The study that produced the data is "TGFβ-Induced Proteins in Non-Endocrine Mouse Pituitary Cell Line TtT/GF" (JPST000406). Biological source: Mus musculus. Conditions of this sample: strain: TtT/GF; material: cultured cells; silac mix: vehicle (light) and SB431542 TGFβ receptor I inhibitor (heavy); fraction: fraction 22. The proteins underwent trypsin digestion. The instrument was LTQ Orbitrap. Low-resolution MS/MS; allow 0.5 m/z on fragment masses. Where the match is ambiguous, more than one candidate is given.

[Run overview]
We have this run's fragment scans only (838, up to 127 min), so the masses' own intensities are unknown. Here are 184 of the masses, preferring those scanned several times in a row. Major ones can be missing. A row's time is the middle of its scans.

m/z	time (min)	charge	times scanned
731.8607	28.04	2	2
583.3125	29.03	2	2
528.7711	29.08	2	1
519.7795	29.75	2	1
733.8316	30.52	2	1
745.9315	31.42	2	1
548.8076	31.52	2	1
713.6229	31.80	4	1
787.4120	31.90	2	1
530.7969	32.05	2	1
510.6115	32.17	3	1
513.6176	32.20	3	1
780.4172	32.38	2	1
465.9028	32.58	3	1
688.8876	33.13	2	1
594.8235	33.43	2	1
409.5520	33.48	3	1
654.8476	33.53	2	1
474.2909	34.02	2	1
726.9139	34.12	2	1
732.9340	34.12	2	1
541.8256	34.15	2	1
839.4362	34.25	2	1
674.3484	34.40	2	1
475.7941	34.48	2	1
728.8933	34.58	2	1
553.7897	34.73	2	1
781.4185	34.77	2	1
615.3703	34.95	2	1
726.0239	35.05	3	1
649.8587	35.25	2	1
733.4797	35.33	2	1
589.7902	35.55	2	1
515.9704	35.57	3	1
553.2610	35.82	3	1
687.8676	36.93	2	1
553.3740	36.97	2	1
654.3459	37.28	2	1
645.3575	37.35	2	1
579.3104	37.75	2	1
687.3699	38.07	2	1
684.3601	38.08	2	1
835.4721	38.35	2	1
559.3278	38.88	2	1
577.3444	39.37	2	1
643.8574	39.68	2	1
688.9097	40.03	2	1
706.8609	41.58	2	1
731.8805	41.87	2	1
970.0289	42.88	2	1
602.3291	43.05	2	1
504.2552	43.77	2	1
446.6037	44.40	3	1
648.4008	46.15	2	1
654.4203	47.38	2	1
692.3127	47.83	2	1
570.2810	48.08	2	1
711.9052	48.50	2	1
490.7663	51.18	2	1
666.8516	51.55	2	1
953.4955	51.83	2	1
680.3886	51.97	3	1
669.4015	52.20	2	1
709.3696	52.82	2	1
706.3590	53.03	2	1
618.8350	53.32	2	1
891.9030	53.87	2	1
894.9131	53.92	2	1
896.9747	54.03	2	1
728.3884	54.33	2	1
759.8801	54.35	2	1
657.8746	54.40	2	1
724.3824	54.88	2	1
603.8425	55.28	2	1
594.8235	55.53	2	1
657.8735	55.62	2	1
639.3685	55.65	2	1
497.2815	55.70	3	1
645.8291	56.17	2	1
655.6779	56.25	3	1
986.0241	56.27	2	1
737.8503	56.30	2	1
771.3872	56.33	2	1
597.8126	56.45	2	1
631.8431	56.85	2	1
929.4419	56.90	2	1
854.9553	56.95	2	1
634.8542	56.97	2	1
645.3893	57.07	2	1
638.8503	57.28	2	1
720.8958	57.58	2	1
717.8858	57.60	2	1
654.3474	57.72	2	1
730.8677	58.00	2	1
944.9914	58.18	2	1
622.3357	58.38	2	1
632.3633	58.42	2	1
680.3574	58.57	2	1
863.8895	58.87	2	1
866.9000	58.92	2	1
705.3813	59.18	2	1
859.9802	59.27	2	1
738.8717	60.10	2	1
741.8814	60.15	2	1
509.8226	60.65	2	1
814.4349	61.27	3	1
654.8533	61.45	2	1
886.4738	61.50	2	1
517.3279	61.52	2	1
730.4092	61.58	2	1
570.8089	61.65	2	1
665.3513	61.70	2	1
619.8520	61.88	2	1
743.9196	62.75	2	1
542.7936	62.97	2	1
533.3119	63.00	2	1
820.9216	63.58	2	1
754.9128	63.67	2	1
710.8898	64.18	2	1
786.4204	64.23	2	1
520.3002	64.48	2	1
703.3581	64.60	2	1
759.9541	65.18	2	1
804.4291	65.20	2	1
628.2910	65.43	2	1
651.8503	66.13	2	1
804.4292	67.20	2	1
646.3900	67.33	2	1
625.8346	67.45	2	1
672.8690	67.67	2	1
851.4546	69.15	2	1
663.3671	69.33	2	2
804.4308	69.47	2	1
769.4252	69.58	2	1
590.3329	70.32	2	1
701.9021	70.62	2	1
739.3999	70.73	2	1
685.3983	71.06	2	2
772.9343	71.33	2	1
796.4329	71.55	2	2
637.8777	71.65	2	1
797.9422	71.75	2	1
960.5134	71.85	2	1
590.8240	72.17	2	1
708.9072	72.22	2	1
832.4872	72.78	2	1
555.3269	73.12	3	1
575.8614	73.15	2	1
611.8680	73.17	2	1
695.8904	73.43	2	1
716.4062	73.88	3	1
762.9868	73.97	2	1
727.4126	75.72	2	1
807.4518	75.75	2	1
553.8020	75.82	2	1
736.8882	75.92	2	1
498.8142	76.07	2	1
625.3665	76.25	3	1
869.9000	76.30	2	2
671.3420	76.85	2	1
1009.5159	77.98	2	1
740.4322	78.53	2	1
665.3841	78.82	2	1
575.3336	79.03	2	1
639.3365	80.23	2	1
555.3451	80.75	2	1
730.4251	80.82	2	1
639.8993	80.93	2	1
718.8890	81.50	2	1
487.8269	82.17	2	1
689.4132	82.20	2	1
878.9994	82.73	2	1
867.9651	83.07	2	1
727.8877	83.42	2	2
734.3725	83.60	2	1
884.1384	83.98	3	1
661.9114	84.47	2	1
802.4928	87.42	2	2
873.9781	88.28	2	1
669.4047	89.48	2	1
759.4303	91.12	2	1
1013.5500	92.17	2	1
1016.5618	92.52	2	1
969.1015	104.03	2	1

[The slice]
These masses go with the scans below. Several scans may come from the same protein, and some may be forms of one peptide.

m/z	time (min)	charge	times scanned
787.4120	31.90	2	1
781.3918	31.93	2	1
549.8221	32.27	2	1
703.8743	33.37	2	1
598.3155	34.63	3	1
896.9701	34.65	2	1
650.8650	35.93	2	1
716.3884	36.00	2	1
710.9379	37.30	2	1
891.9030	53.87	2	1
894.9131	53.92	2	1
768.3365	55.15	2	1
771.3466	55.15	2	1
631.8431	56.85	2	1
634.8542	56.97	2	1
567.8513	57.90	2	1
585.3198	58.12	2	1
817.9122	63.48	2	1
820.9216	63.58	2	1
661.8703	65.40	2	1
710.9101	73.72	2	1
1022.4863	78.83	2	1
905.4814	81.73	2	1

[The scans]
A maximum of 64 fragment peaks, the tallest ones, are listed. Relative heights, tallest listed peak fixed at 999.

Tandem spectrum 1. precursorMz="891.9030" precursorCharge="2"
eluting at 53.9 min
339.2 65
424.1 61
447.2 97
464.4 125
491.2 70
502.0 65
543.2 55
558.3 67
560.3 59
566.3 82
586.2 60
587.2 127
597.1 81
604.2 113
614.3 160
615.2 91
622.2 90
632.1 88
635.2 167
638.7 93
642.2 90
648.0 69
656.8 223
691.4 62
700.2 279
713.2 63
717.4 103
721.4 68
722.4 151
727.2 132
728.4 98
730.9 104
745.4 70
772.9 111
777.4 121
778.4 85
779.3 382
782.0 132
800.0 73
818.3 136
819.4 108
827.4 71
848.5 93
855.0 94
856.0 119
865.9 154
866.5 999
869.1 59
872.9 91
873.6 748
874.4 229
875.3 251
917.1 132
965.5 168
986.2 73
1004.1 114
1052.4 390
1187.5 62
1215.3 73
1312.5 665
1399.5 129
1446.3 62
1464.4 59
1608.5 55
Candidate peptides: {"GYYSPYSVSGSGSTAGSR": "99%"}
Peak identities: 491.2 (y5), 560.3 (y6-H2O), 635.2 (y7), 656.8 (y14^2+), 691.4 (y15-H2O^2+), 700.2 (y15^2+), 713.2 (b6-H2O), 722.4 (y8), 772.9 (y16-H2O^2+), 779.3 (y9), 782.0 (y16^2+), 818.3 (b7), 866.5 (y10), 965.5 (y11), 986.2 (b9-H2O), 1052.4 (y12), 1187.5 (b12-H2O), 1312.5 (y14), 1399.5 (y15), 1608.5 (b17)

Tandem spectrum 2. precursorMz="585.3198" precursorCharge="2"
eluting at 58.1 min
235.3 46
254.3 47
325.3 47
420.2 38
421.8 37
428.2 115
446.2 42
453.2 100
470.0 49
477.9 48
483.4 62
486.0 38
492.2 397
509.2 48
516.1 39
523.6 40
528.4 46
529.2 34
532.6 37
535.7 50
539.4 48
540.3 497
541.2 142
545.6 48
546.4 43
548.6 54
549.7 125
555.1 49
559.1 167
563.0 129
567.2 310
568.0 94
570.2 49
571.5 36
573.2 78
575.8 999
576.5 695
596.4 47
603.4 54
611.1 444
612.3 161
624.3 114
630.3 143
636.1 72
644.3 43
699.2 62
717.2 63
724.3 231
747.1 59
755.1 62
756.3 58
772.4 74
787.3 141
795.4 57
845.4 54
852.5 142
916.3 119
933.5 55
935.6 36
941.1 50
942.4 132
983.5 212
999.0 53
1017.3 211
Candidate peptides: {"SVMGALASQATK[Label:13C(6)]": "99%"}
Peak identities: 254.3 (y2), 325.3 (y3), 428.2 (b5-H2O), 446.2 (b5), 453.2 (y4), 492.2 (y10^2+), 540.3 (y5), 559.1 (b6), 576.5 (precursor-H2O^2+), 611.1 (y6), 630.3 (b7), 699.2 (b8-H2O), 717.2 (b8), 724.3 (y7), 795.4 (y8), 845.4 (b9), 852.5 (y9), 916.3 (b10), 983.5 (y10), 1017.3 (b11)

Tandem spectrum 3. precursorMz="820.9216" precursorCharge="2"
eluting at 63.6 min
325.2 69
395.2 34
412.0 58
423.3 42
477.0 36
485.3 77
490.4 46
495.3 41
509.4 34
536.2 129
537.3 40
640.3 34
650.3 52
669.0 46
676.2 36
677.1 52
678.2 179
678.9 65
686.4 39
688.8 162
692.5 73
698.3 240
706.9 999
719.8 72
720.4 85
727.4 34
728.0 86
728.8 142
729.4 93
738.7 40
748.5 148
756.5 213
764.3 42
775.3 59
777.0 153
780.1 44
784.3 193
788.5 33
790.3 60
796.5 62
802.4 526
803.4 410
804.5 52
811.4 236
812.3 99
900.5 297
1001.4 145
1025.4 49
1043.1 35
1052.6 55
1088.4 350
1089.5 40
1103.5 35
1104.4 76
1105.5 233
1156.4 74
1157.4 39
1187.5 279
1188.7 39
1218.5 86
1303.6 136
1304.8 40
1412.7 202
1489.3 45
Candidate peptides: {"AITHLNNNFMFGQK[Label:13C(6)]": "99%"}
Peak identities: 395.2 (a4), 423.3 (b4), 485.3 (y4), 536.2 (b5), 537.3 (b5 isotope), 650.3 (b6), 678.2 (y11^2+), 728.8 (y12^2+), 764.3 (b7), 1025.4 (b9), 1088.4 (y9-NH3), 1089.5 (y9-NH3 isotope), 1105.5 (y9), 1156.4 (b10), 1157.4 (b10 isotope), 1218.5 (y10), 1303.6 (b11)

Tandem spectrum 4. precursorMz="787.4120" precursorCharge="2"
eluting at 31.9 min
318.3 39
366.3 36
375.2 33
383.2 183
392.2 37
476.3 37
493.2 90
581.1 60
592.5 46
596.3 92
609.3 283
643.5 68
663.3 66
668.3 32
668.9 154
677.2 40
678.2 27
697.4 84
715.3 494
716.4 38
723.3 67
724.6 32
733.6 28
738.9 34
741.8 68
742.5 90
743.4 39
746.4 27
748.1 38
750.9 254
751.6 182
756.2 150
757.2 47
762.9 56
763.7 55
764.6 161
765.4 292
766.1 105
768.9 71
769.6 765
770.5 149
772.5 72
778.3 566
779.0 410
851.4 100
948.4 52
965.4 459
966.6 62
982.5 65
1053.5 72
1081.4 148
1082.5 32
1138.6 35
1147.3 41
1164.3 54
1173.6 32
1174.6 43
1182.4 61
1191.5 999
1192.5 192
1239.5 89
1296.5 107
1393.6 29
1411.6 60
Candidate peptides: {"GYR[Label:13C(6)]PENSTAVTGGPR[Label:13C(6)]": "99%"}
Peak identities: 375.2 (y4-NH3), 383.2 (b3), 392.2 (y4), 476.3 (y5-NH3), 493.2 (y5), 581.1 (a5), 596.3 (y12^2+), 609.3 (b5), 663.3 (y7), 697.4 (b14^2+), 723.3 (b6), 746.4 (y8-H2O), 778.3 (precursor-H2O^2+), 851.4 (y9), 948.4 (y10-NH3), 965.4 (y10), 966.6 (y10 isotope), 1053.5 (a10), 1081.4 (b10), 1082.5 (b10 isotope), 1173.6 (y12-H2O), 1182.4 (b11), 1191.5 (y12), 1192.5 (y12 isotope), 1239.5 (b12), 1296.5 (b13), 1393.6 (b14)

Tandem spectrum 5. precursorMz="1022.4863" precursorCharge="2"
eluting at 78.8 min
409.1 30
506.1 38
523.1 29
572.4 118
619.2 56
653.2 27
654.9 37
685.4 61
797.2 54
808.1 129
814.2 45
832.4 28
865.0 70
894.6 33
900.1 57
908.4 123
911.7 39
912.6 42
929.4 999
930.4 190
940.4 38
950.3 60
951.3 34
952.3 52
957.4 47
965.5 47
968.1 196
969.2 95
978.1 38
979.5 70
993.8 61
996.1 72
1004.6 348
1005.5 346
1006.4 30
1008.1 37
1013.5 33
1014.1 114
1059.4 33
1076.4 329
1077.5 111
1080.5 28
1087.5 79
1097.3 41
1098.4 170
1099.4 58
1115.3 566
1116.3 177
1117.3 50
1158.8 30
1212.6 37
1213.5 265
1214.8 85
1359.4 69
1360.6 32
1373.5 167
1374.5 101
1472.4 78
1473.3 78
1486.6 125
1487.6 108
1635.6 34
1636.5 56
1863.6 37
Candidate peptides: {"GGNSNGALC[Carbamidomethyl]HFPFLYNNR[Label:13C(6)]": "99%"}
Peak identities: 409.1 (y3), 572.4 (y4), 653.2 (b8-H2O), 685.4 (y5), 808.1 (y13^2+), 814.2 (b9-NH3), 832.4 (y6), 865.0 (y14^2+), 908.4 (y15^2+), 929.4 (y7), 930.4 (y7 isotope), 950.3 (b10-H2O), 965.5 (y16^2+), 968.1 (b10), 969.2 (b10 isotope), 993.8 (y17^2+), 1013.5 (precursor-H2O^2+), 1059.4 (y8-NH3), 1076.4 (y8), 1077.5 (y8 isotope), 1097.3 (b11-H2O), 1098.4 (b11-NH3), 1099.4 (b11-NH3 isotope), 1115.3 (b11), 1116.3 (b11 isotope), 1213.5 (y9), 1359.4 (b13), 1373.5 (y10), 1374.5 (y10 isotope), 1486.6 (y11), 1487.6 (y11 isotope), 1635.6 (b15), 1863.6 (b17)

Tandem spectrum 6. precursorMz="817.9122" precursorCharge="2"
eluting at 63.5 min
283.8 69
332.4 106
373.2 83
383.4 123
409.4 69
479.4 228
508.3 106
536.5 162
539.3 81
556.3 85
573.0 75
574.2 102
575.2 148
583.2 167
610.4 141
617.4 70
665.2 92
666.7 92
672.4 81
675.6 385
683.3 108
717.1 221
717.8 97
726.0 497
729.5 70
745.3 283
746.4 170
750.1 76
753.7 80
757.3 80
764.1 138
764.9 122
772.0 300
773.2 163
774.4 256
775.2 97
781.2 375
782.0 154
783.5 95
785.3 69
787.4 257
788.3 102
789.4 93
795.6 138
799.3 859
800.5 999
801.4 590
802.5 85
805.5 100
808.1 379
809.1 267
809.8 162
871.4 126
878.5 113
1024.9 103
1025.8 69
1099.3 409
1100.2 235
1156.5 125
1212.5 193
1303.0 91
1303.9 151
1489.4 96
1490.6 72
Compared with scan 3, the neutral mass is about 6.02 Da lighter. The peaks in common include that scan's b5, b10 and b11. Shifted by that mass, divided by the ion's charge: scan 3's y4 to 479.4, y9 to 1099.3, y10 to 1212.5, y11^2+ to 675.6, y12^2+ to 726.0.
Candidate peptides: {"AITHLNNNFMFGQK": "99%"}
Peak identities: 332.4 (y3), 479.4 (y4), 536.5 (b5), 610.4 (y5), 675.6 (y11^2+), 726.0 (y12^2+), 757.3 (y6), 871.4 (y7), 878.5 (b8), 1099.3 (y9), 1100.2 (y9 isotope), 1156.5 (b10), 1212.5 (y10), 1303.9 (b11)

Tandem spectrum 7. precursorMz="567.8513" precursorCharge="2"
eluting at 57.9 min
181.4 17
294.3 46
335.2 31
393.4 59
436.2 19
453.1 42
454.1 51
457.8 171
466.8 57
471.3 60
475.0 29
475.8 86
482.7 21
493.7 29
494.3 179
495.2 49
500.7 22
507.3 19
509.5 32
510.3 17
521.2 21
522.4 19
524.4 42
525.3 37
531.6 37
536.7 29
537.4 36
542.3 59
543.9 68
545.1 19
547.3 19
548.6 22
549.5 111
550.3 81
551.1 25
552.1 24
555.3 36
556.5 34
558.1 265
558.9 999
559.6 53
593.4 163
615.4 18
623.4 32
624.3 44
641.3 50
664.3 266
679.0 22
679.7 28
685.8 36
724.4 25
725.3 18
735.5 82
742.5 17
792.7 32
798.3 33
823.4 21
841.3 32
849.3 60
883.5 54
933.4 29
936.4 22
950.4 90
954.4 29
Candidate peptides: {"LATNAAVTVLR[Label:13C(6)]": "99%"}
Peak identities: 294.3 (y2), 454.1 (b5-NH3), 471.3 (b5), 475.8 (y9^2+), 494.3 (y4), 495.2 (y4 isotope), 542.3 (b6), 558.9 (precursor-H2O^2+), 593.4 (y5), 623.4 (b7-H2O), 624.3 (b7-NH3), 641.3 (b7), 664.3 (y6), 724.4 (b8-H2O), 735.5 (y7), 742.5 (b8), 823.4 (b9-H2O), 950.4 (y9)

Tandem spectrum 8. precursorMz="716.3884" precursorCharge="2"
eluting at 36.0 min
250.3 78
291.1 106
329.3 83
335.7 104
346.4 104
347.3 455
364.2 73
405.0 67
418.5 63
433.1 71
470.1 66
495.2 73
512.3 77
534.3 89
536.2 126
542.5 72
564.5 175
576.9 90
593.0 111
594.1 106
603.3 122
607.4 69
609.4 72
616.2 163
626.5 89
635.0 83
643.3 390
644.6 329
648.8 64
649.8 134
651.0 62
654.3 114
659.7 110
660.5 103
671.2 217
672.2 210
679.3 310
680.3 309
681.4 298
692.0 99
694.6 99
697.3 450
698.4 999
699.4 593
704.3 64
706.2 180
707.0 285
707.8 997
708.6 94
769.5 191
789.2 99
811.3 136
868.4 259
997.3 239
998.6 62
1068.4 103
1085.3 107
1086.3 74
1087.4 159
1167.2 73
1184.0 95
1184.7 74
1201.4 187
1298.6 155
Candidate peptides: {"LSYAEVC[Carbamidomethyl]QK[Label:13C(6)]PPK[Label:13C(6)]": "99%"}
Peak identities: 250.3 (y2), 329.3 (y3-H2O), 346.4 (b3-H2O), 347.3 (y3), 364.2 (b3), 536.2 (a5), 564.5 (b5), 607.4 (y10-H2O^2+), 609.4 (y5), 707.8 (precursor-H2O^2+), 769.5 (y6), 868.4 (y7), 997.3 (y8), 1068.4 (y9 or b9-NH3)

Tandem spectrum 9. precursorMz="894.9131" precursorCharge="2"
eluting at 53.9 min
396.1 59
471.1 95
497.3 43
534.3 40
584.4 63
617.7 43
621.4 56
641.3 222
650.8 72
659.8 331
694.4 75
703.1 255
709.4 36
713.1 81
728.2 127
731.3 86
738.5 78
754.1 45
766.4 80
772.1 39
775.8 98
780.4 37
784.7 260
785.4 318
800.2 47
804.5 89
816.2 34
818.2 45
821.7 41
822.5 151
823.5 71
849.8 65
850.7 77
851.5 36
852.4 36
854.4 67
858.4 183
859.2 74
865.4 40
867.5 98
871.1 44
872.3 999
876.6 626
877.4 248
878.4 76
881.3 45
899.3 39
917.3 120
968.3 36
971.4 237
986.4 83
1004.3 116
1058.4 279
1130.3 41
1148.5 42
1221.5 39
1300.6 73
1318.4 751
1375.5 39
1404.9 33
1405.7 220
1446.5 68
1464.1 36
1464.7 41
Against scan 1, the neutral mass is about 6.02 Da heavier. The peaks in common include scan 1's b7. Moved by the same mass: that scan's y5 to 497.3, y7 to 641.3, y8 to 728.2, y9 to 785.4, y10 to 872.3.
Candidate peptides: {"GYYSPYSVSGSGSTAGSR[Label:13C(6)]": "99%"}
Peak identities: 396.1 (y4), 471.1 (b4), 497.3 (y5), 641.3 (y7), 659.8 (y14^2+), 703.1 (a6 or y15^2+), 713.1 (b6-H2O), 728.2 (y8), 731.3 (b6), 775.8 (y16-H2O^2+), 784.7 (y16^2+), 785.4 (y9), 800.2 (b7-H2O), 818.2 (b7), 854.4 (y10-H2O), 872.3 (y10), 899.3 (b8-H2O), 917.3 (b8), 971.4 (y11), 986.4 (b9-H2O), 1004.3 (b9), 1058.4 (y12), 1148.5 (b11), 1221.5 (y13), 1300.6 (y14-H2O), 1318.4 (y14), 1375.5 (b14-H2O), 1405.7 (y15), 1446.5 (b15-H2O)

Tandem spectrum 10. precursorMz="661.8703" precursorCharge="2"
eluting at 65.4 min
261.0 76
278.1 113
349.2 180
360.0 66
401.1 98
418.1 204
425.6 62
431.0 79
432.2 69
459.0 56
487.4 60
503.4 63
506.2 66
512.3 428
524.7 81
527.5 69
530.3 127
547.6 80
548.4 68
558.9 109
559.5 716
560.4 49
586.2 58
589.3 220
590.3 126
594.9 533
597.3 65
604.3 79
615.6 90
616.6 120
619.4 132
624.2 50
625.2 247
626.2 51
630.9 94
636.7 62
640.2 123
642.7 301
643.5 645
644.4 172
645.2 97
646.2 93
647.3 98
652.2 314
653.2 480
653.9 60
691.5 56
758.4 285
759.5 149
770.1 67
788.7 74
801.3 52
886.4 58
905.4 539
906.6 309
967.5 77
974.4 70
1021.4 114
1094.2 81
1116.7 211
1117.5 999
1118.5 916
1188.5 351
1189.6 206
Candidate peptides: {"K[Label:13C(6)]APDFVFYAPR[Label:13C(6)]": "99%"}
Peak identities: 278.1 (y2), 349.2 (y3), 401.1 (b4-NH3), 418.1 (b4), 512.3 (y4), 559.5 (y9^2+), 594.9 (y10^2+), 647.3 (b6-NH3), 653.2 (precursor-H2O^2+), 758.4 (y6), 759.5 (y6 isotope), 905.4 (y7), 906.6 (y7 isotope), 974.4 (b8), 1117.5 (y9), 1188.5 (y10), 1189.6 (y10 isotope)

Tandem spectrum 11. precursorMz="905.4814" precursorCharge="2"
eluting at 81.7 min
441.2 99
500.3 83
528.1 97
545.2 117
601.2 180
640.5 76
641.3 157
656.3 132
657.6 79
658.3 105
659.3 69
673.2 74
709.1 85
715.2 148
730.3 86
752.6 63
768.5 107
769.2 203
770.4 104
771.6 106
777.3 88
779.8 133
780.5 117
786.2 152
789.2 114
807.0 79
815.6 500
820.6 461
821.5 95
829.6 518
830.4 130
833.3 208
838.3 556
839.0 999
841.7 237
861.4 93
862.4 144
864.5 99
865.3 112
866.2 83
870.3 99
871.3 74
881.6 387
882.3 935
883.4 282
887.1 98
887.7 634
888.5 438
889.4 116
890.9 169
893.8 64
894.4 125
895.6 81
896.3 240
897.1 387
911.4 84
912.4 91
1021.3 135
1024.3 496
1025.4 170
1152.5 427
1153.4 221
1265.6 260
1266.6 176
Candidate peptides: {"LGPNYLQIPVNC[Carbamidomethyl]PYR[Label:13C(6)]": "90%"}
Peak identities: 441.2 (y3), 528.1 (b5-NH3), 545.2 (b5), 601.2 (y4), 641.3 (b6-NH3), 658.3 (b6), 715.2 (y5), 769.2 (b7-NH3), 786.2 (b7), 820.6 (y13^2+), 882.3 (b8-NH3), 883.4 (b8-NH3 isotope), 896.3 (precursor-H2O^2+), 911.4 (y7), 1024.3 (y8), 1025.4 (y8 isotope), 1152.5 (y9), 1153.4 (y9 isotope), 1265.6 (y10), 1266.6 (y10 isotope)

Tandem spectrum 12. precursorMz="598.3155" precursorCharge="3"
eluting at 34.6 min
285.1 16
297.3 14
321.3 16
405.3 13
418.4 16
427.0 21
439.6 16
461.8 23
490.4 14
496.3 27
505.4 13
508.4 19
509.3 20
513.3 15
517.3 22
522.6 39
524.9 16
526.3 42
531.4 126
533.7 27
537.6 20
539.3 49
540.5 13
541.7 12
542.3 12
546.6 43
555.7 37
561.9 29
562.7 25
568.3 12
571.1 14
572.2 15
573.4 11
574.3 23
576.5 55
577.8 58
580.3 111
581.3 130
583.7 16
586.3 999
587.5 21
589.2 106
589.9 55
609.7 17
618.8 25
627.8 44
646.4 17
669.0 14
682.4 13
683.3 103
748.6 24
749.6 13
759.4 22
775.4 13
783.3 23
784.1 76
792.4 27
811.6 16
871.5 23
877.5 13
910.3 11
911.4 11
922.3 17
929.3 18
Candidate peptides: {"IPAHQVLYSTSGGNASGK[Label:13C(6)]": "85%"}
Peak identities: 461.8 (b8^2+), 539.3 (y6), 540.5 (y6 isotope), 574.3 (y12^2+), 627.8 (b12^2+), 683.3 (y8), 759.4 (b7), 871.5 (y10)

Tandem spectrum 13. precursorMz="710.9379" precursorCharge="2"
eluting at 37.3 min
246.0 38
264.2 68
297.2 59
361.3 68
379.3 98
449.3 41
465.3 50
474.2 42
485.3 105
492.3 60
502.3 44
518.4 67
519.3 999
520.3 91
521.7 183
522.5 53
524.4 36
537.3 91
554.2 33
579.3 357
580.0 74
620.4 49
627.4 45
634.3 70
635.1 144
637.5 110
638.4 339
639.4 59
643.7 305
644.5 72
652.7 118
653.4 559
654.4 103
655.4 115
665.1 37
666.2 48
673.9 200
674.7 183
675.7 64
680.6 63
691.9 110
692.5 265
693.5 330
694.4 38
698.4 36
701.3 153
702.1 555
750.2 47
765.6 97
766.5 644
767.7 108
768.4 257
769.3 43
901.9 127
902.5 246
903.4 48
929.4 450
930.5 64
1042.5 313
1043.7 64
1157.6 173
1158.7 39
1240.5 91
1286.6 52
Candidate peptides: {"K[Label:13C(6)]EDLYLK[Label:13C(6)]PIQR[Label:13C(6)]": "99%"}
Peak identities: 246.0 (b2-H2O), 264.2 (b2), 379.3 (b3), 465.3 (y7^2+), 474.2 (b4-H2O), 492.3 (b4), 502.3 (y4-NH3), 519.3 (y4), 520.3 (y4 isotope), 579.3 (y9^2+), 627.4 (a5), 635.1 (y10-H2O^2+), 643.7 (y10^2+), 653.4 (y5), 654.4 (y5 isotope), 655.4 (b5), 702.1 (precursor-H2O^2+), 766.5 (y6), 767.7 (y6 isotope), 768.4 (b6), 769.3 (b6 isotope), 902.5 (b7), 903.4 (b7 isotope), 929.4 (y7), 930.5 (y7 isotope), 1042.5 (y8), 1043.7 (y8 isotope), 1157.6 (y9), 1158.7 (y9 isotope), 1286.6 (y10)

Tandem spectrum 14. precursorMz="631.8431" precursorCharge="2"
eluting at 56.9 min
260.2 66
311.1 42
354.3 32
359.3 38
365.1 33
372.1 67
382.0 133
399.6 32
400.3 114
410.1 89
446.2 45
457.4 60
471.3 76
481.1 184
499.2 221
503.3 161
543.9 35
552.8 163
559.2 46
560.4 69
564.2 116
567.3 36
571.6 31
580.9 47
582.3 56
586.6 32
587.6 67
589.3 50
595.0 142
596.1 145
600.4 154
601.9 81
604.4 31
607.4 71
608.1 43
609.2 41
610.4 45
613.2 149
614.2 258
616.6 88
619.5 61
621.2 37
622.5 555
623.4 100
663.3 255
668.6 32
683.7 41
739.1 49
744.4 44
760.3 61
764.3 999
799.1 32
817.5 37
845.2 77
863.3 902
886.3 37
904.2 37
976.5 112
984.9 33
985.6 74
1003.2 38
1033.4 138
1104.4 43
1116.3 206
Candidate peptides: {"ASAGLVTC[Carbamidomethyl]GSVLK": "99%"}
Peak identities: 260.2 (y2), 359.3 (y3), 372.1 (a5), 382.0 (b5-H2O), 400.3 (b5), 446.2 (y4), 471.3 (a6), 481.1 (b6-H2O), 499.2 (b6), 503.3 (y5), 552.8 (y11^2+), 582.3 (b7-H2O), 596.1 (y12^2+), 600.4 (b7), 622.5 (precursor-H2O^2+), 663.3 (y6), 760.3 (b8), 764.3 (y7), 817.5 (b9), 863.3 (y8), 886.3 (b10-H2O), 976.5 (y9), 1033.4 (y10), 1104.4 (y11), 1116.3 (b12)

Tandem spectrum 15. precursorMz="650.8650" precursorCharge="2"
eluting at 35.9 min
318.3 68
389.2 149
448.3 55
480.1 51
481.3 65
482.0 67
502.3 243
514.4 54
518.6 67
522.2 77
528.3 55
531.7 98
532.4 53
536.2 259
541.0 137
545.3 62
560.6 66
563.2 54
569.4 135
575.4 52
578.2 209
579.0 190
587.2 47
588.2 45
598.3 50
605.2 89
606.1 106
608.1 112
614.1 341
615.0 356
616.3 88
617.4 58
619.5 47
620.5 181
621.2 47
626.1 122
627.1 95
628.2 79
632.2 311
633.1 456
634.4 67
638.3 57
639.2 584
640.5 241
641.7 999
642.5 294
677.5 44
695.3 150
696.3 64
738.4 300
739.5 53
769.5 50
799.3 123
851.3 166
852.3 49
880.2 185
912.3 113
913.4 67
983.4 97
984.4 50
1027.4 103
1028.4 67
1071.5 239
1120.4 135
Candidate peptides: {"YGTQLVHLAHR[Label:13C(6)]": "99%"}
Peak identities: 389.2 (y3), 502.3 (y4), 541.0 (y9^2+), 545.3 (b5-H2O), 563.2 (b5), 569.4 (y10^2+), 639.2 (y5), 641.7 (precursor-H2O^2+), 738.4 (y6), 739.5 (y6 isotope), 799.3 (b7), 851.3 (y7), 852.3 (y7 isotope), 912.3 (b8), 913.4 (b8 isotope), 983.4 (b9), 984.4 (b9 isotope), 1120.4 (b10)

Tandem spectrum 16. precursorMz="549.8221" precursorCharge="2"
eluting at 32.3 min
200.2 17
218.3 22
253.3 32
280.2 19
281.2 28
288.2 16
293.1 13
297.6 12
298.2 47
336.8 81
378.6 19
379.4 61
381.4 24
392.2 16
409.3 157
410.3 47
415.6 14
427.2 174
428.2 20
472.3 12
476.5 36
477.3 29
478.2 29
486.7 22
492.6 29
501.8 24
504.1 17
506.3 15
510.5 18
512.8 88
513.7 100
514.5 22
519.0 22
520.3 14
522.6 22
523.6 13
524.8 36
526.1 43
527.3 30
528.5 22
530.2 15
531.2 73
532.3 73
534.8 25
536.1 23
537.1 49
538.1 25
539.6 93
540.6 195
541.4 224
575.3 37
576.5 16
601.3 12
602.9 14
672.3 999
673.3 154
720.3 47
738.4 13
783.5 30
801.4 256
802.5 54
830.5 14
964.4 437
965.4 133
Candidate peptides: {"K[Label:13C(6)]YEPPVPTR[Label:13C(6)]": "99%"}
Peak identities: 281.2 (b2-NH3), 298.2 (b2), 336.8 (y6^2+), 409.3 (b3-H2O or b7^2+), 427.2 (b3), 428.2 (b3 isotope), 540.6 (precursor-H2O^2+), 575.3 (y5), 576.5 (y5 isotope), 672.3 (y6), 673.3 (y6 isotope), 720.3 (b6), 783.5 (y7-H2O), 801.4 (y7), 802.5 (y7 isotope), 964.4 (y8), 965.4 (y8 isotope)

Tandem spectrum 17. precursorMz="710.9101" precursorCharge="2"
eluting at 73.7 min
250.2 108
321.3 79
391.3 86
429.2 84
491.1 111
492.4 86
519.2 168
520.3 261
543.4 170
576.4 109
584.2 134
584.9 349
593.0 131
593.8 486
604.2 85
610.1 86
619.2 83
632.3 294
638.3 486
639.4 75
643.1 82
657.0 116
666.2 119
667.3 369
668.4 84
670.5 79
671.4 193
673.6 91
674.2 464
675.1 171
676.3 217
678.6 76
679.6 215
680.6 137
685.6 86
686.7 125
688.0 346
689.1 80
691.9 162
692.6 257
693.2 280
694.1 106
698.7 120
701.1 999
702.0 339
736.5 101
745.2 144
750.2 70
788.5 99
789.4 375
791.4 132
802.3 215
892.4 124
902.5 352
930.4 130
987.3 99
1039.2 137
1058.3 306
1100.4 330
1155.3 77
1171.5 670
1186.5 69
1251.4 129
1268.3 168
Candidate peptides: {"AYFHLLNQIAPK[Label:13C(6)]": "99%"}
Peak identities: 321.3 (y3), 491.1 (a4), 519.2 (b4), 520.3 (y9^2+), 593.8 (y10^2+), 604.2 (a5), 632.3 (b5), 676.3 (y6), 745.2 (b6), 789.4 (y7), 902.5 (y8), 987.3 (b8), 1100.4 (b9), 1171.5 (b10), 1186.5 (y10)

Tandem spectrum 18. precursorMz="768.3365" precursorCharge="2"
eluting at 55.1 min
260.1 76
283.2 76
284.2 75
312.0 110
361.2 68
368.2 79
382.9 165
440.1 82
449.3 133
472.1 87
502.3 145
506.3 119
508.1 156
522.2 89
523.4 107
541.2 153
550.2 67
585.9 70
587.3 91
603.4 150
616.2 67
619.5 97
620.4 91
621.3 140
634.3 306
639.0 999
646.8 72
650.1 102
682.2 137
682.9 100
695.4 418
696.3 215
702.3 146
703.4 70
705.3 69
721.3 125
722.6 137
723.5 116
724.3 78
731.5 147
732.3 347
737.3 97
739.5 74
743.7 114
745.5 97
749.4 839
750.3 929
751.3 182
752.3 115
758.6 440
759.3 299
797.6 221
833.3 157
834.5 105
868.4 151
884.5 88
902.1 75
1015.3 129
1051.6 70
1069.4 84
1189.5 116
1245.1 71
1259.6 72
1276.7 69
Candidate peptides: {"GMATC[Carbamidomethyl]FAYGQTGSGK": "99%"}
Peak identities: 260.1 (b3), 361.2 (b4), 449.3 (y5), 616.2 (y7-H2O), 634.3 (y7), 639.0 (y12^2+), 650.1 (b6-H2O), 721.3 (b7-H2O), 739.5 (b7), 759.3 (precursor-H2O^2+), 797.6 (y8), 868.4 (y9), 902.1 (b8), 1015.3 (y10), 1069.4 (b10-H2O), 1259.6 (y12-NH3), 1276.7 (y12)

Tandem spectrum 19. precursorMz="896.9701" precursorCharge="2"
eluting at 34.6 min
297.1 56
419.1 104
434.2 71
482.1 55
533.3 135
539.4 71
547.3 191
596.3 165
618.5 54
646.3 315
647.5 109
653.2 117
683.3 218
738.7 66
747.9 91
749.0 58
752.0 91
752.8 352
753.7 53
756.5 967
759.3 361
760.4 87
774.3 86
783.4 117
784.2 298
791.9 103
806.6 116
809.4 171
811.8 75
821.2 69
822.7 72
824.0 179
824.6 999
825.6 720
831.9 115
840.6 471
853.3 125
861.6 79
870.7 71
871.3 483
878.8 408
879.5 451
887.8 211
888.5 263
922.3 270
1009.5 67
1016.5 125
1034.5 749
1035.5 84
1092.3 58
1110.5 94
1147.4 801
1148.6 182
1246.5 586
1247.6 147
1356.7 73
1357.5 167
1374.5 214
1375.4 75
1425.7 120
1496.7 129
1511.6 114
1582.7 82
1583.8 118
Same neutral mass as scan 12, in a different charge state and at about the same time. The peaks in common include that scan's b7, y6, y8 and y10.
Candidate peptides: {"IPAHQVLYSTSGGNASGK[Label:13C(6)]": "99%"}
Peak identities: 297.1 (y3), 419.1 (b4), 482.1 (y5), 539.4 (y6), 547.3 (b5), 596.3 (y7), 646.3 (b6), 647.5 (b6 isotope), 683.3 (y8), 756.5 (y15^2+), 759.3 (b7), 760.4 (b7 isotope), 784.2 (y9), 791.9 (y16^2+), 840.6 (y17^2+), 853.3 (y10-H2O), 871.3 (y10), 887.8 (precursor-H2O^2+), 922.3 (b8), 1009.5 (b9), 1034.5 (y11), 1035.5 (y11 isotope), 1092.3 (b10-H2O), 1110.5 (b10), 1147.4 (y12), 1148.6 (y12 isotope), 1246.5 (y13), 1247.6 (y13 isotope), 1356.7 (y14-H2O), 1357.5 (y14-NH3), 1374.5 (y14), 1375.4 (y14 isotope), 1425.7 (b14), 1496.7 (b15), 1511.6 (y15), 1582.7 (y16), 1583.8 (b16)

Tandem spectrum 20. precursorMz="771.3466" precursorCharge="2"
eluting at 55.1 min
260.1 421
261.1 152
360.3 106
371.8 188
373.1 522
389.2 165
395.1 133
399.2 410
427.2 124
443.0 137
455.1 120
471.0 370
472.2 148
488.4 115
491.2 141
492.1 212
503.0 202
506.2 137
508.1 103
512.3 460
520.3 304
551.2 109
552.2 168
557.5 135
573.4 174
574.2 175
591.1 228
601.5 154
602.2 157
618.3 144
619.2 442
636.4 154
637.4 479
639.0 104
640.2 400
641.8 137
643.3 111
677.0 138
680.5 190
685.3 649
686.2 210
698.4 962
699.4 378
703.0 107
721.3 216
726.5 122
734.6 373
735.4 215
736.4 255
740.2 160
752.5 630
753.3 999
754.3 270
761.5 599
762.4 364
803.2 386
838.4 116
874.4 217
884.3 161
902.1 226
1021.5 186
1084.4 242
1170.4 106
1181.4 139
Compared with scan 18, the neutral mass is about 6.02 Da heavier. Recurring here: scan 18's b3. Moved by the same mass: scan 18's y5 to 455.1, y7 to 640.2, y8 to 803.2, y9 to 874.4, y10 to 1021.5.
Candidate peptides: {"GMATC[Carbamidomethyl]FAYGQTGSGK[Label:13C(6)]": "99%"}
Peak identities: 260.1 (b3), 455.1 (y5), 503.0 (b5-H2O), 591.1 (y11^2+), 640.2 (y7), 641.8 (y12^2+), 803.2 (y8), 874.4 (y9), 884.3 (b8-H2O), 1021.5 (y10), 1170.4 (b11-H2O), 1181.4 (y11)

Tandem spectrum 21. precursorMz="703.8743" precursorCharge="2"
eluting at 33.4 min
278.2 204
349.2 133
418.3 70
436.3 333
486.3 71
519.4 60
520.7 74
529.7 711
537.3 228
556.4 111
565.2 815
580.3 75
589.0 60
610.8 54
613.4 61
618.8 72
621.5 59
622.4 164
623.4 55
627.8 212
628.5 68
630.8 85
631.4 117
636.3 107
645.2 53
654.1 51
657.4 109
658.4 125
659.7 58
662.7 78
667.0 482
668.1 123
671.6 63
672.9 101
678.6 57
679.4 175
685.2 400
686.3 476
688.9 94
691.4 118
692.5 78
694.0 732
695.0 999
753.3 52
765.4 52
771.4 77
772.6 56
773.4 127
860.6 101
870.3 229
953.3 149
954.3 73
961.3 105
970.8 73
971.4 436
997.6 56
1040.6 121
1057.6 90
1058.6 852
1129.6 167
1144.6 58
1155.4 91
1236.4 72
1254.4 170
Candidate peptides: {"YNAPTSHVTPSVK[Label:13C(6)]": "99%"}
Peak identities: 278.2 (b2), 349.2 (b3), 436.3 (y4), 520.7 (y10-H2O^2+), 529.7 (y10^2+), 537.3 (y5), 556.4 (y11-H2O^2+), 565.2 (y11^2+), 622.4 (y12^2+), 627.8 (b12^2+), 636.3 (y6), 695.0 (precursor-H2O^2+), 753.3 (b7-H2O), 771.4 (b7), 773.4 (y7), 860.6 (y8), 870.3 (b8), 971.4 (b9), 1040.6 (y10-H2O), 1058.6 (y10), 1129.6 (y11), 1155.4 (b11)

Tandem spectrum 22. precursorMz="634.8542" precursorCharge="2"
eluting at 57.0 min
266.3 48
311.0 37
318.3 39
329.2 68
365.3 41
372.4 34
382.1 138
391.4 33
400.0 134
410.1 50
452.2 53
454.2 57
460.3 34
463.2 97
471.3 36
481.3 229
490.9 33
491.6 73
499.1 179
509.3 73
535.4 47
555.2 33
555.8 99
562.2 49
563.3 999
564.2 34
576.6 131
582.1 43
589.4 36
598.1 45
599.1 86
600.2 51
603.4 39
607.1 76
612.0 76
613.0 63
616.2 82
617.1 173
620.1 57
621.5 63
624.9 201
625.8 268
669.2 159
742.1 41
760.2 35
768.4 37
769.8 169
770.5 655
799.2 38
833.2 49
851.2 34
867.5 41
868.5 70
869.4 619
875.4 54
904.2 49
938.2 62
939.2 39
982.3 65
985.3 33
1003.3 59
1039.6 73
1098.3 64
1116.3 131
Compared with scan 14, the neutral mass is about 6.02 Da heavier. Shared peaks include scan 14's b5, b6, b8 and b12. Moved by the same mass: that scan's y3 to 365.3, y4 to 452.2, y5 to 509.3, y6 to 669.2, y7 to 770.5.
Candidate peptides: {"ASAGLVTC[Carbamidomethyl]GSVLK[Label:13C(6)]": "99%"}
Peak identities: 365.3 (y3), 382.1 (b5-H2O), 400.0 (b5), 452.2 (y4), 481.3 (b6-H2O), 499.1 (b6), 509.3 (y5), 555.8 (y11^2+), 582.1 (b7-H2O), 599.1 (y12^2+), 625.8 (precursor-H2O^2+), 669.2 (y6), 742.1 (b8-H2O), 760.2 (b8), 770.5 (y7), 799.2 (b9-H2O), 869.4 (y8), 904.2 (b10), 985.3 (b11-H2O), 1003.3 (b11), 1116.3 (b12)

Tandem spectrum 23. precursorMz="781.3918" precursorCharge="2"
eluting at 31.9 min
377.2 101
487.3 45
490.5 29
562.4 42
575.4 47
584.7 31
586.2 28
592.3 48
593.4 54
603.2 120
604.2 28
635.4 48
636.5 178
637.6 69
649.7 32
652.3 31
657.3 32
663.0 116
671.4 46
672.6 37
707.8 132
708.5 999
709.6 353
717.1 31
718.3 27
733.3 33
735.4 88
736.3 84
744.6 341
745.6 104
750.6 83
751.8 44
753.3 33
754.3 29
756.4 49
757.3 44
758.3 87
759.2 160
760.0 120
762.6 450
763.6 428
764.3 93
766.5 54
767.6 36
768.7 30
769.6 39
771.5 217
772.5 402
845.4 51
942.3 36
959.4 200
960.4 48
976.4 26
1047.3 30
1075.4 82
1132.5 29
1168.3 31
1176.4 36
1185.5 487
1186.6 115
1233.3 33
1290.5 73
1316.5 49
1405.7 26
Candidate peptides: {"GYRPENSTAVTGGPR": "99%"}
Peak identities: 377.2 (b3), 487.3 (y5), 593.4 (y12^2+), 603.2 (b5), 604.2 (b5 isotope), 657.3 (y7), 671.4 (y13^2+), 758.3 (y8), 772.5 (precursor-H2O^2+), 845.4 (y9), 942.3 (y10-NH3), 959.4 (y10), 960.4 (y10 isotope), 976.4 (b9), 1075.4 (b10), 1176.4 (b11), 1185.5 (y12), 1186.6 (y12 isotope), 1290.5 (b13)

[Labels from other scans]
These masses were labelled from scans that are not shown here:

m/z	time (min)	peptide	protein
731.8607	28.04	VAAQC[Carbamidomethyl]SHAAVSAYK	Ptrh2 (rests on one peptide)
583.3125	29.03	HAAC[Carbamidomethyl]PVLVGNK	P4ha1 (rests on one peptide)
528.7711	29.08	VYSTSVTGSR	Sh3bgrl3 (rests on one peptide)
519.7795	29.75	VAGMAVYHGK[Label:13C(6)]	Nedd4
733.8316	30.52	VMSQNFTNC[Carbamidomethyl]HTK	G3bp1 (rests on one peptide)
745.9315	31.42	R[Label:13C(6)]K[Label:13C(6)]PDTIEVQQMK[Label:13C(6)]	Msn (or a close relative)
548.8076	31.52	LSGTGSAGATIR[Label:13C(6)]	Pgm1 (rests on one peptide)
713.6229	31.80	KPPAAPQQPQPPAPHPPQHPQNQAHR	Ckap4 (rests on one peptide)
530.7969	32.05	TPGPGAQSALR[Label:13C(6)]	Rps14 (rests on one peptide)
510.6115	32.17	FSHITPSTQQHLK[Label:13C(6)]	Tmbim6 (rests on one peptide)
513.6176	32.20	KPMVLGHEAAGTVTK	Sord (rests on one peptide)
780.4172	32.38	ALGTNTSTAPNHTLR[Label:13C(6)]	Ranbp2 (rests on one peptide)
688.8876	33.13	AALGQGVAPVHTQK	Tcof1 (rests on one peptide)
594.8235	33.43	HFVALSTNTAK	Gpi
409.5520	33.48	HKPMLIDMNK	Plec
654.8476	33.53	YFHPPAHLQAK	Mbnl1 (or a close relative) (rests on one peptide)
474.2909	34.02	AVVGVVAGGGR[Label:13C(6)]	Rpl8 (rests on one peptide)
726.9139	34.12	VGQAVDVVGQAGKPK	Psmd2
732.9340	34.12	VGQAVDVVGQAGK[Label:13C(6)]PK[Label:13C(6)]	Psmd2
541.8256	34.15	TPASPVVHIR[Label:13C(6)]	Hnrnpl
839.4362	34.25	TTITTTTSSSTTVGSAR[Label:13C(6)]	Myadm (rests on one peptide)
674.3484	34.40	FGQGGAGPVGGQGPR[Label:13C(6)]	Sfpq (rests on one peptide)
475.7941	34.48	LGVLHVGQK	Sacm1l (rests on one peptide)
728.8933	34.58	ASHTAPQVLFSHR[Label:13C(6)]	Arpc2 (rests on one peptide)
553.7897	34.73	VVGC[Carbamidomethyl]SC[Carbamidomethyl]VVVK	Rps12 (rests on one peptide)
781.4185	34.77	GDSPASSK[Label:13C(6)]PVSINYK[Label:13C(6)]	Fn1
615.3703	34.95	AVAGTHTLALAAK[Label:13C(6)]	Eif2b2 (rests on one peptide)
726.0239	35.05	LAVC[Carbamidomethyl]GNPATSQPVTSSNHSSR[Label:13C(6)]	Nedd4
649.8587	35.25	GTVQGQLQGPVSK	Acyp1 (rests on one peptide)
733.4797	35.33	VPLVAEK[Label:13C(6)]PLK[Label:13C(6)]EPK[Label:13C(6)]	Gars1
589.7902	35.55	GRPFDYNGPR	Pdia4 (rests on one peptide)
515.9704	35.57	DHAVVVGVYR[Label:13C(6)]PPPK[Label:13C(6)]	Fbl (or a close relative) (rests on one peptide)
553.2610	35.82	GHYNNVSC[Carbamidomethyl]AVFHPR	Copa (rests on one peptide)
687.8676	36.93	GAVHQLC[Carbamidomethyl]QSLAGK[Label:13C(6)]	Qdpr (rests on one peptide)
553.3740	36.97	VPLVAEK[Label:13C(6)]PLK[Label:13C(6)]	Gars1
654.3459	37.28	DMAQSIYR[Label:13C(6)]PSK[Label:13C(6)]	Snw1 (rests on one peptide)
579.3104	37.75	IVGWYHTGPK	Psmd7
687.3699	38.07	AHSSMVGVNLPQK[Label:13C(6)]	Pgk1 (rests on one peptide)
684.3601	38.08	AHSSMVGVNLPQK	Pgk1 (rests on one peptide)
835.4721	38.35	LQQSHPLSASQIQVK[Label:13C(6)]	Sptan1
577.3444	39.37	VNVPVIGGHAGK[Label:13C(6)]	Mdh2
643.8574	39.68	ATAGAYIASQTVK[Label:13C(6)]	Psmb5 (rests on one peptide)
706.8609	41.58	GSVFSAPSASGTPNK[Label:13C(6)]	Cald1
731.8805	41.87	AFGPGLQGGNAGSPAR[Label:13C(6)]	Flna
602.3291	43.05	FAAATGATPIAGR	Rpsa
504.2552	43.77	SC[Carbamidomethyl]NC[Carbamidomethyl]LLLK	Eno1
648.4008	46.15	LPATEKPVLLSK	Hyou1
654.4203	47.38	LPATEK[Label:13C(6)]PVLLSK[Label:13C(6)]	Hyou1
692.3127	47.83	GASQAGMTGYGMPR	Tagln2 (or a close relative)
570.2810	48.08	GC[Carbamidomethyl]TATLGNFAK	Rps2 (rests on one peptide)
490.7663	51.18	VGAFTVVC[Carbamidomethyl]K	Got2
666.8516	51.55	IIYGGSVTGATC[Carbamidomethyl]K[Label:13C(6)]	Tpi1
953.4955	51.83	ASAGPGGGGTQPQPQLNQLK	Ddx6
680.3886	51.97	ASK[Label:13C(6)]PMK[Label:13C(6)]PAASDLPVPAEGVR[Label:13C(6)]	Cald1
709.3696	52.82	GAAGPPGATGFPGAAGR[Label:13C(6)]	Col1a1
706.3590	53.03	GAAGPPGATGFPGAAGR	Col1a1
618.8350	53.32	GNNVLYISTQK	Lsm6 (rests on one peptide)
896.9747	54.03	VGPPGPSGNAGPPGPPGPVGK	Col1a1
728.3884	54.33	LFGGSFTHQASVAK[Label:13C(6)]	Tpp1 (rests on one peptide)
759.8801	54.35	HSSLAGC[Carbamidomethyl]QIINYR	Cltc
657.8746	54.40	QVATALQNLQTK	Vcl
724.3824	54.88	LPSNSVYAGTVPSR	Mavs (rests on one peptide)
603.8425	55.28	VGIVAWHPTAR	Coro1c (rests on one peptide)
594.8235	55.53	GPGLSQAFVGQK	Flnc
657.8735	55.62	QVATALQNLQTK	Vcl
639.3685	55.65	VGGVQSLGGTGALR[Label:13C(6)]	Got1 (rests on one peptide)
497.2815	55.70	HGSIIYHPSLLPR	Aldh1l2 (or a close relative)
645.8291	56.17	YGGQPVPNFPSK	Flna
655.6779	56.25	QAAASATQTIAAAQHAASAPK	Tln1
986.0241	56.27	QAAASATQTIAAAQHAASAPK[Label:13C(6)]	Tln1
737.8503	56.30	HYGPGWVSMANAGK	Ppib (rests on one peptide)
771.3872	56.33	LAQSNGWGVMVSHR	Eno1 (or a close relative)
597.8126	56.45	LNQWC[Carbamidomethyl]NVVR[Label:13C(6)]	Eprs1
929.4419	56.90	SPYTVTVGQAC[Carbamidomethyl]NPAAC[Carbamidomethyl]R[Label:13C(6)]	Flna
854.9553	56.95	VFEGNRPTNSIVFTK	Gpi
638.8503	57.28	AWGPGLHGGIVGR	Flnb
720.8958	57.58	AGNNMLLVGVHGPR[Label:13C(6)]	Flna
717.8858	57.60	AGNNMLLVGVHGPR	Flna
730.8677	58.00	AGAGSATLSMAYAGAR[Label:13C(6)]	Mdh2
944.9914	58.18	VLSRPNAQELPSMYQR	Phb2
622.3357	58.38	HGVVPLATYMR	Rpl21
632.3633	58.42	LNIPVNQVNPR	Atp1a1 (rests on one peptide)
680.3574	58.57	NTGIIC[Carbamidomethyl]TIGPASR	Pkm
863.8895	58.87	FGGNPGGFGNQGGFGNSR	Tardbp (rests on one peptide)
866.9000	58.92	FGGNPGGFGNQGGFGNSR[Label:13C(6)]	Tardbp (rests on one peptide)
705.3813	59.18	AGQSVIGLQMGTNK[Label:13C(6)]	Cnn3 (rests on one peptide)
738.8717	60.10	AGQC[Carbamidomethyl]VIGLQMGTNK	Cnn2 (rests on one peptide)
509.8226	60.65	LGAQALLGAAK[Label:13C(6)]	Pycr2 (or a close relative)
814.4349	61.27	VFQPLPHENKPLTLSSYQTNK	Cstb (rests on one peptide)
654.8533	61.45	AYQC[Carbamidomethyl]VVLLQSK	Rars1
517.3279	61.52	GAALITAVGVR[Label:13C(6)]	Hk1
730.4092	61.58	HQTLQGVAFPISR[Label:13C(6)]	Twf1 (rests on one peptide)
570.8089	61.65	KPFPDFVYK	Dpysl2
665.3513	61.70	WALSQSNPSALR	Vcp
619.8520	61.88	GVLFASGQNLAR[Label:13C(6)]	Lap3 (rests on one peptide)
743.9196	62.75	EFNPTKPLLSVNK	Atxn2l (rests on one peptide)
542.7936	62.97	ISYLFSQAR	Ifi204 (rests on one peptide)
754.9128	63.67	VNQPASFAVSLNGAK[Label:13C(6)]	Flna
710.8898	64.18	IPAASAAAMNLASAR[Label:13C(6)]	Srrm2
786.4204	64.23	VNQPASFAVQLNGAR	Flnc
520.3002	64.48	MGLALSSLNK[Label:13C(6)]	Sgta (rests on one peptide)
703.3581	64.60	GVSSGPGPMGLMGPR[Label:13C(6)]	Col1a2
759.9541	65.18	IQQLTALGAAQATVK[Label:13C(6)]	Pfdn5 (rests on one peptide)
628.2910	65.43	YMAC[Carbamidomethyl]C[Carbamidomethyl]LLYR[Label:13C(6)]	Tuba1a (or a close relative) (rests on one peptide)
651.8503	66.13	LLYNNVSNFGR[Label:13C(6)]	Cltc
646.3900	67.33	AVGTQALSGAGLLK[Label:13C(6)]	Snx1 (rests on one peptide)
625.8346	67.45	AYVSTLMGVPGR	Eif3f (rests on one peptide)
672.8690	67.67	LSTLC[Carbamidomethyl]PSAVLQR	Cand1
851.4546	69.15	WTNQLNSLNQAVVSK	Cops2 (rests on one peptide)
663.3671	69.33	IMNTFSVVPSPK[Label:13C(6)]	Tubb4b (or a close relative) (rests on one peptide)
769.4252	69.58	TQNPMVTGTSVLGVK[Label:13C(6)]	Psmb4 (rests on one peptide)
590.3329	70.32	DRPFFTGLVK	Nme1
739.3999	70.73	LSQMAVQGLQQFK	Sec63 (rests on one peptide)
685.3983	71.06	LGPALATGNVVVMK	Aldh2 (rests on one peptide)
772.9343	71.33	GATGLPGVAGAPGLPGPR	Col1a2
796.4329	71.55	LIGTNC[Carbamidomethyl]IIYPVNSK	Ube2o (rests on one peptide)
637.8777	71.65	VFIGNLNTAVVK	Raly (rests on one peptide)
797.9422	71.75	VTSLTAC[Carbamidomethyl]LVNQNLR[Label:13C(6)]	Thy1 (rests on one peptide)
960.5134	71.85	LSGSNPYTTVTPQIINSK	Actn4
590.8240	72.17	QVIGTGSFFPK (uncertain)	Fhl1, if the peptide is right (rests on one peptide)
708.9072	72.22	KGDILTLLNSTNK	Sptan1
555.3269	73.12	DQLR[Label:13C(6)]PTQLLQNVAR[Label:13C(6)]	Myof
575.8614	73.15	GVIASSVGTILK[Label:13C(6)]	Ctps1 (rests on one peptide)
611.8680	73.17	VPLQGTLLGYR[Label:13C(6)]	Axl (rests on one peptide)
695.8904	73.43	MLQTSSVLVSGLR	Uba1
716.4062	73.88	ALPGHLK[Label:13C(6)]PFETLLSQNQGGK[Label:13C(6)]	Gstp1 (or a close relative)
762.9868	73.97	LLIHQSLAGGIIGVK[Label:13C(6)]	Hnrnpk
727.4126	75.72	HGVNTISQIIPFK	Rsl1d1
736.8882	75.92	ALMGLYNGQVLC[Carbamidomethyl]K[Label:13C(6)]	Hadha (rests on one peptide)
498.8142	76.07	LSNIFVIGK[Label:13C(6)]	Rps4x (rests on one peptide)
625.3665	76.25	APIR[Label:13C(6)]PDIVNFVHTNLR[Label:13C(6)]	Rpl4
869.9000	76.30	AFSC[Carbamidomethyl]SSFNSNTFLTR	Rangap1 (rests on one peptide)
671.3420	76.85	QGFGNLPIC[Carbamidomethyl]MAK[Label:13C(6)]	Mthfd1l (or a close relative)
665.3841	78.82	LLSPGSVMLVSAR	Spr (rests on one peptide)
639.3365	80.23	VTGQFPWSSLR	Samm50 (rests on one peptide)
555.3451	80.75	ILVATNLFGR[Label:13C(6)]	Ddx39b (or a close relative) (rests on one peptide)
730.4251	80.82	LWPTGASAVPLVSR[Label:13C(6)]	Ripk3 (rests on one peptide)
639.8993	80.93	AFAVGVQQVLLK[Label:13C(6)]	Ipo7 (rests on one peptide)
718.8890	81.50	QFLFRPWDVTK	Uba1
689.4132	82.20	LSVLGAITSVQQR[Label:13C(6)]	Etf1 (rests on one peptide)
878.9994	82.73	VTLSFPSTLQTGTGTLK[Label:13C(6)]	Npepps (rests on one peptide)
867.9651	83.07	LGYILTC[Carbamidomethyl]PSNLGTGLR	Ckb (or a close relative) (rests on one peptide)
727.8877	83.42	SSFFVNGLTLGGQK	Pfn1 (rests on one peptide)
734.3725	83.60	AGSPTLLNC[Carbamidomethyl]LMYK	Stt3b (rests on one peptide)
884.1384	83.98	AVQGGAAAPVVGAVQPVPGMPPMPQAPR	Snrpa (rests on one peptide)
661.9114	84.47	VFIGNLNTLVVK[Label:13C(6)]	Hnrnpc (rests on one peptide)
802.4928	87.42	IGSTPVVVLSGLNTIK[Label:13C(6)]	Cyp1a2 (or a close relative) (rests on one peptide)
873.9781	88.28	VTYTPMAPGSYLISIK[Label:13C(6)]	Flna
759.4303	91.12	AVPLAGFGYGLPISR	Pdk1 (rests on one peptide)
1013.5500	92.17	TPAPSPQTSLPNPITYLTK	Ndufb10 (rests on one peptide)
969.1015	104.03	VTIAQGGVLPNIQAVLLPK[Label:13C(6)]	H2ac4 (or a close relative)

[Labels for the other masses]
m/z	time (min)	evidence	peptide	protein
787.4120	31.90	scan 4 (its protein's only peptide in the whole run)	GYR[Label:13C(6)]PENSTAVTGGPR[Label:13C(6)]	Ascc2 (rests on one peptide)
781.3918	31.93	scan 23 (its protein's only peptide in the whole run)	GYRPENSTAVTGGPR	Ascc2 (rests on one peptide)
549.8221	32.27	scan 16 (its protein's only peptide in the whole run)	K[Label:13C(6)]YEPPVPTR[Label:13C(6)]	Psmc1 (rests on one peptide)
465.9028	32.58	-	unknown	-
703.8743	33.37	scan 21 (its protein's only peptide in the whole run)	YNAPTSHVTPSVK[Label:13C(6)]	Spag9 (rests on one peptide)
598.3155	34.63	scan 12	IPAHQVLYSTSGGNASGK[Label:13C(6)]	Myof
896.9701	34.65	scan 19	IPAHQVLYSTSGGNASGK[Label:13C(6)]	Myof
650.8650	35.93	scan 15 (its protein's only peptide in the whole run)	YGTQLVHLAHR[Label:13C(6)]	Mcm7 (rests on one peptide)
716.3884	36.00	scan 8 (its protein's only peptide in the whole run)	LSYAEVC[Carbamidomethyl]QK[Label:13C(6)]PPK[Label:13C(6)]	Larp4 (rests on one peptide)
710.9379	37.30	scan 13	K[Label:13C(6)]EDLYLK[Label:13C(6)]PIQR[Label:13C(6)]	Eef2
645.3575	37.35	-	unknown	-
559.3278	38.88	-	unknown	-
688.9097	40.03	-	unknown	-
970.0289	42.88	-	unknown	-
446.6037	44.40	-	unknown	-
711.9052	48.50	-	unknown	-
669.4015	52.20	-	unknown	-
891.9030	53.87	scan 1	GYYSPYSVSGSGSTAGSR	Plec
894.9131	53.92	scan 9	GYYSPYSVSGSGSTAGSR[Label:13C(6)]	Plec
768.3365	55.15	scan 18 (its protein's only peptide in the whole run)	GMATC[Carbamidomethyl]FAYGQTGSGK	Kif2a (or a close relative) (rests on one peptide)
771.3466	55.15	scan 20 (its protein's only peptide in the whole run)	GMATC[Carbamidomethyl]FAYGQTGSGK[Label:13C(6)]	Kif2a (or a close relative) (rests on one peptide)
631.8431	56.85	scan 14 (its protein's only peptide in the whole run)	ASAGLVTC[Carbamidomethyl]GSVLK	Sdf2l1 (rests on one peptide)
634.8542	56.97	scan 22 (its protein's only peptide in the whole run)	ASAGLVTC[Carbamidomethyl]GSVLK[Label:13C(6)]	Sdf2l1 (rests on one peptide)
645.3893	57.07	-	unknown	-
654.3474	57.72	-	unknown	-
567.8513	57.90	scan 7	LATNAAVTVLR[Label:13C(6)]	Cct8
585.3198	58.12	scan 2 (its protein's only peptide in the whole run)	SVMGALASQATK[Label:13C(6)]	Psmd4 (rests on one peptide)
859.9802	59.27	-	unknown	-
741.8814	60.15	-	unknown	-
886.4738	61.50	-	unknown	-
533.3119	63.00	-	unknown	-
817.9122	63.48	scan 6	AITHLNNNFMFGQK	Hnrnpl
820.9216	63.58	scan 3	AITHLNNNFMFGQK[Label:13C(6)]	Hnrnpl
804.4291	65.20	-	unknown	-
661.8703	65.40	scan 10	K[Label:13C(6)]APDFVFYAPR[Label:13C(6)]	Msn (or a close relative)
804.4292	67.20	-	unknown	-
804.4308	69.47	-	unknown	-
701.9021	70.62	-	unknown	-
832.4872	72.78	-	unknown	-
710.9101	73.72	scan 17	AYFHLLNQIAPK[Label:13C(6)]	Pls3 (or a close relative)
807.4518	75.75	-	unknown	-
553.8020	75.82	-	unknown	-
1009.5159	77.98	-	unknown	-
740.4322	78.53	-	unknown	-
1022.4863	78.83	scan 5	GGNSNGALC[Carbamidomethyl]HFPFLYNNR[Label:13C(6)]	Fn1
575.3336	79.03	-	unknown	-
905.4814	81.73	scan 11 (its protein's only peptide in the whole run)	LGPNYLQIPVNC[Carbamidomethyl]PYR[Label:13C(6)]	Cat (rests on one peptide)
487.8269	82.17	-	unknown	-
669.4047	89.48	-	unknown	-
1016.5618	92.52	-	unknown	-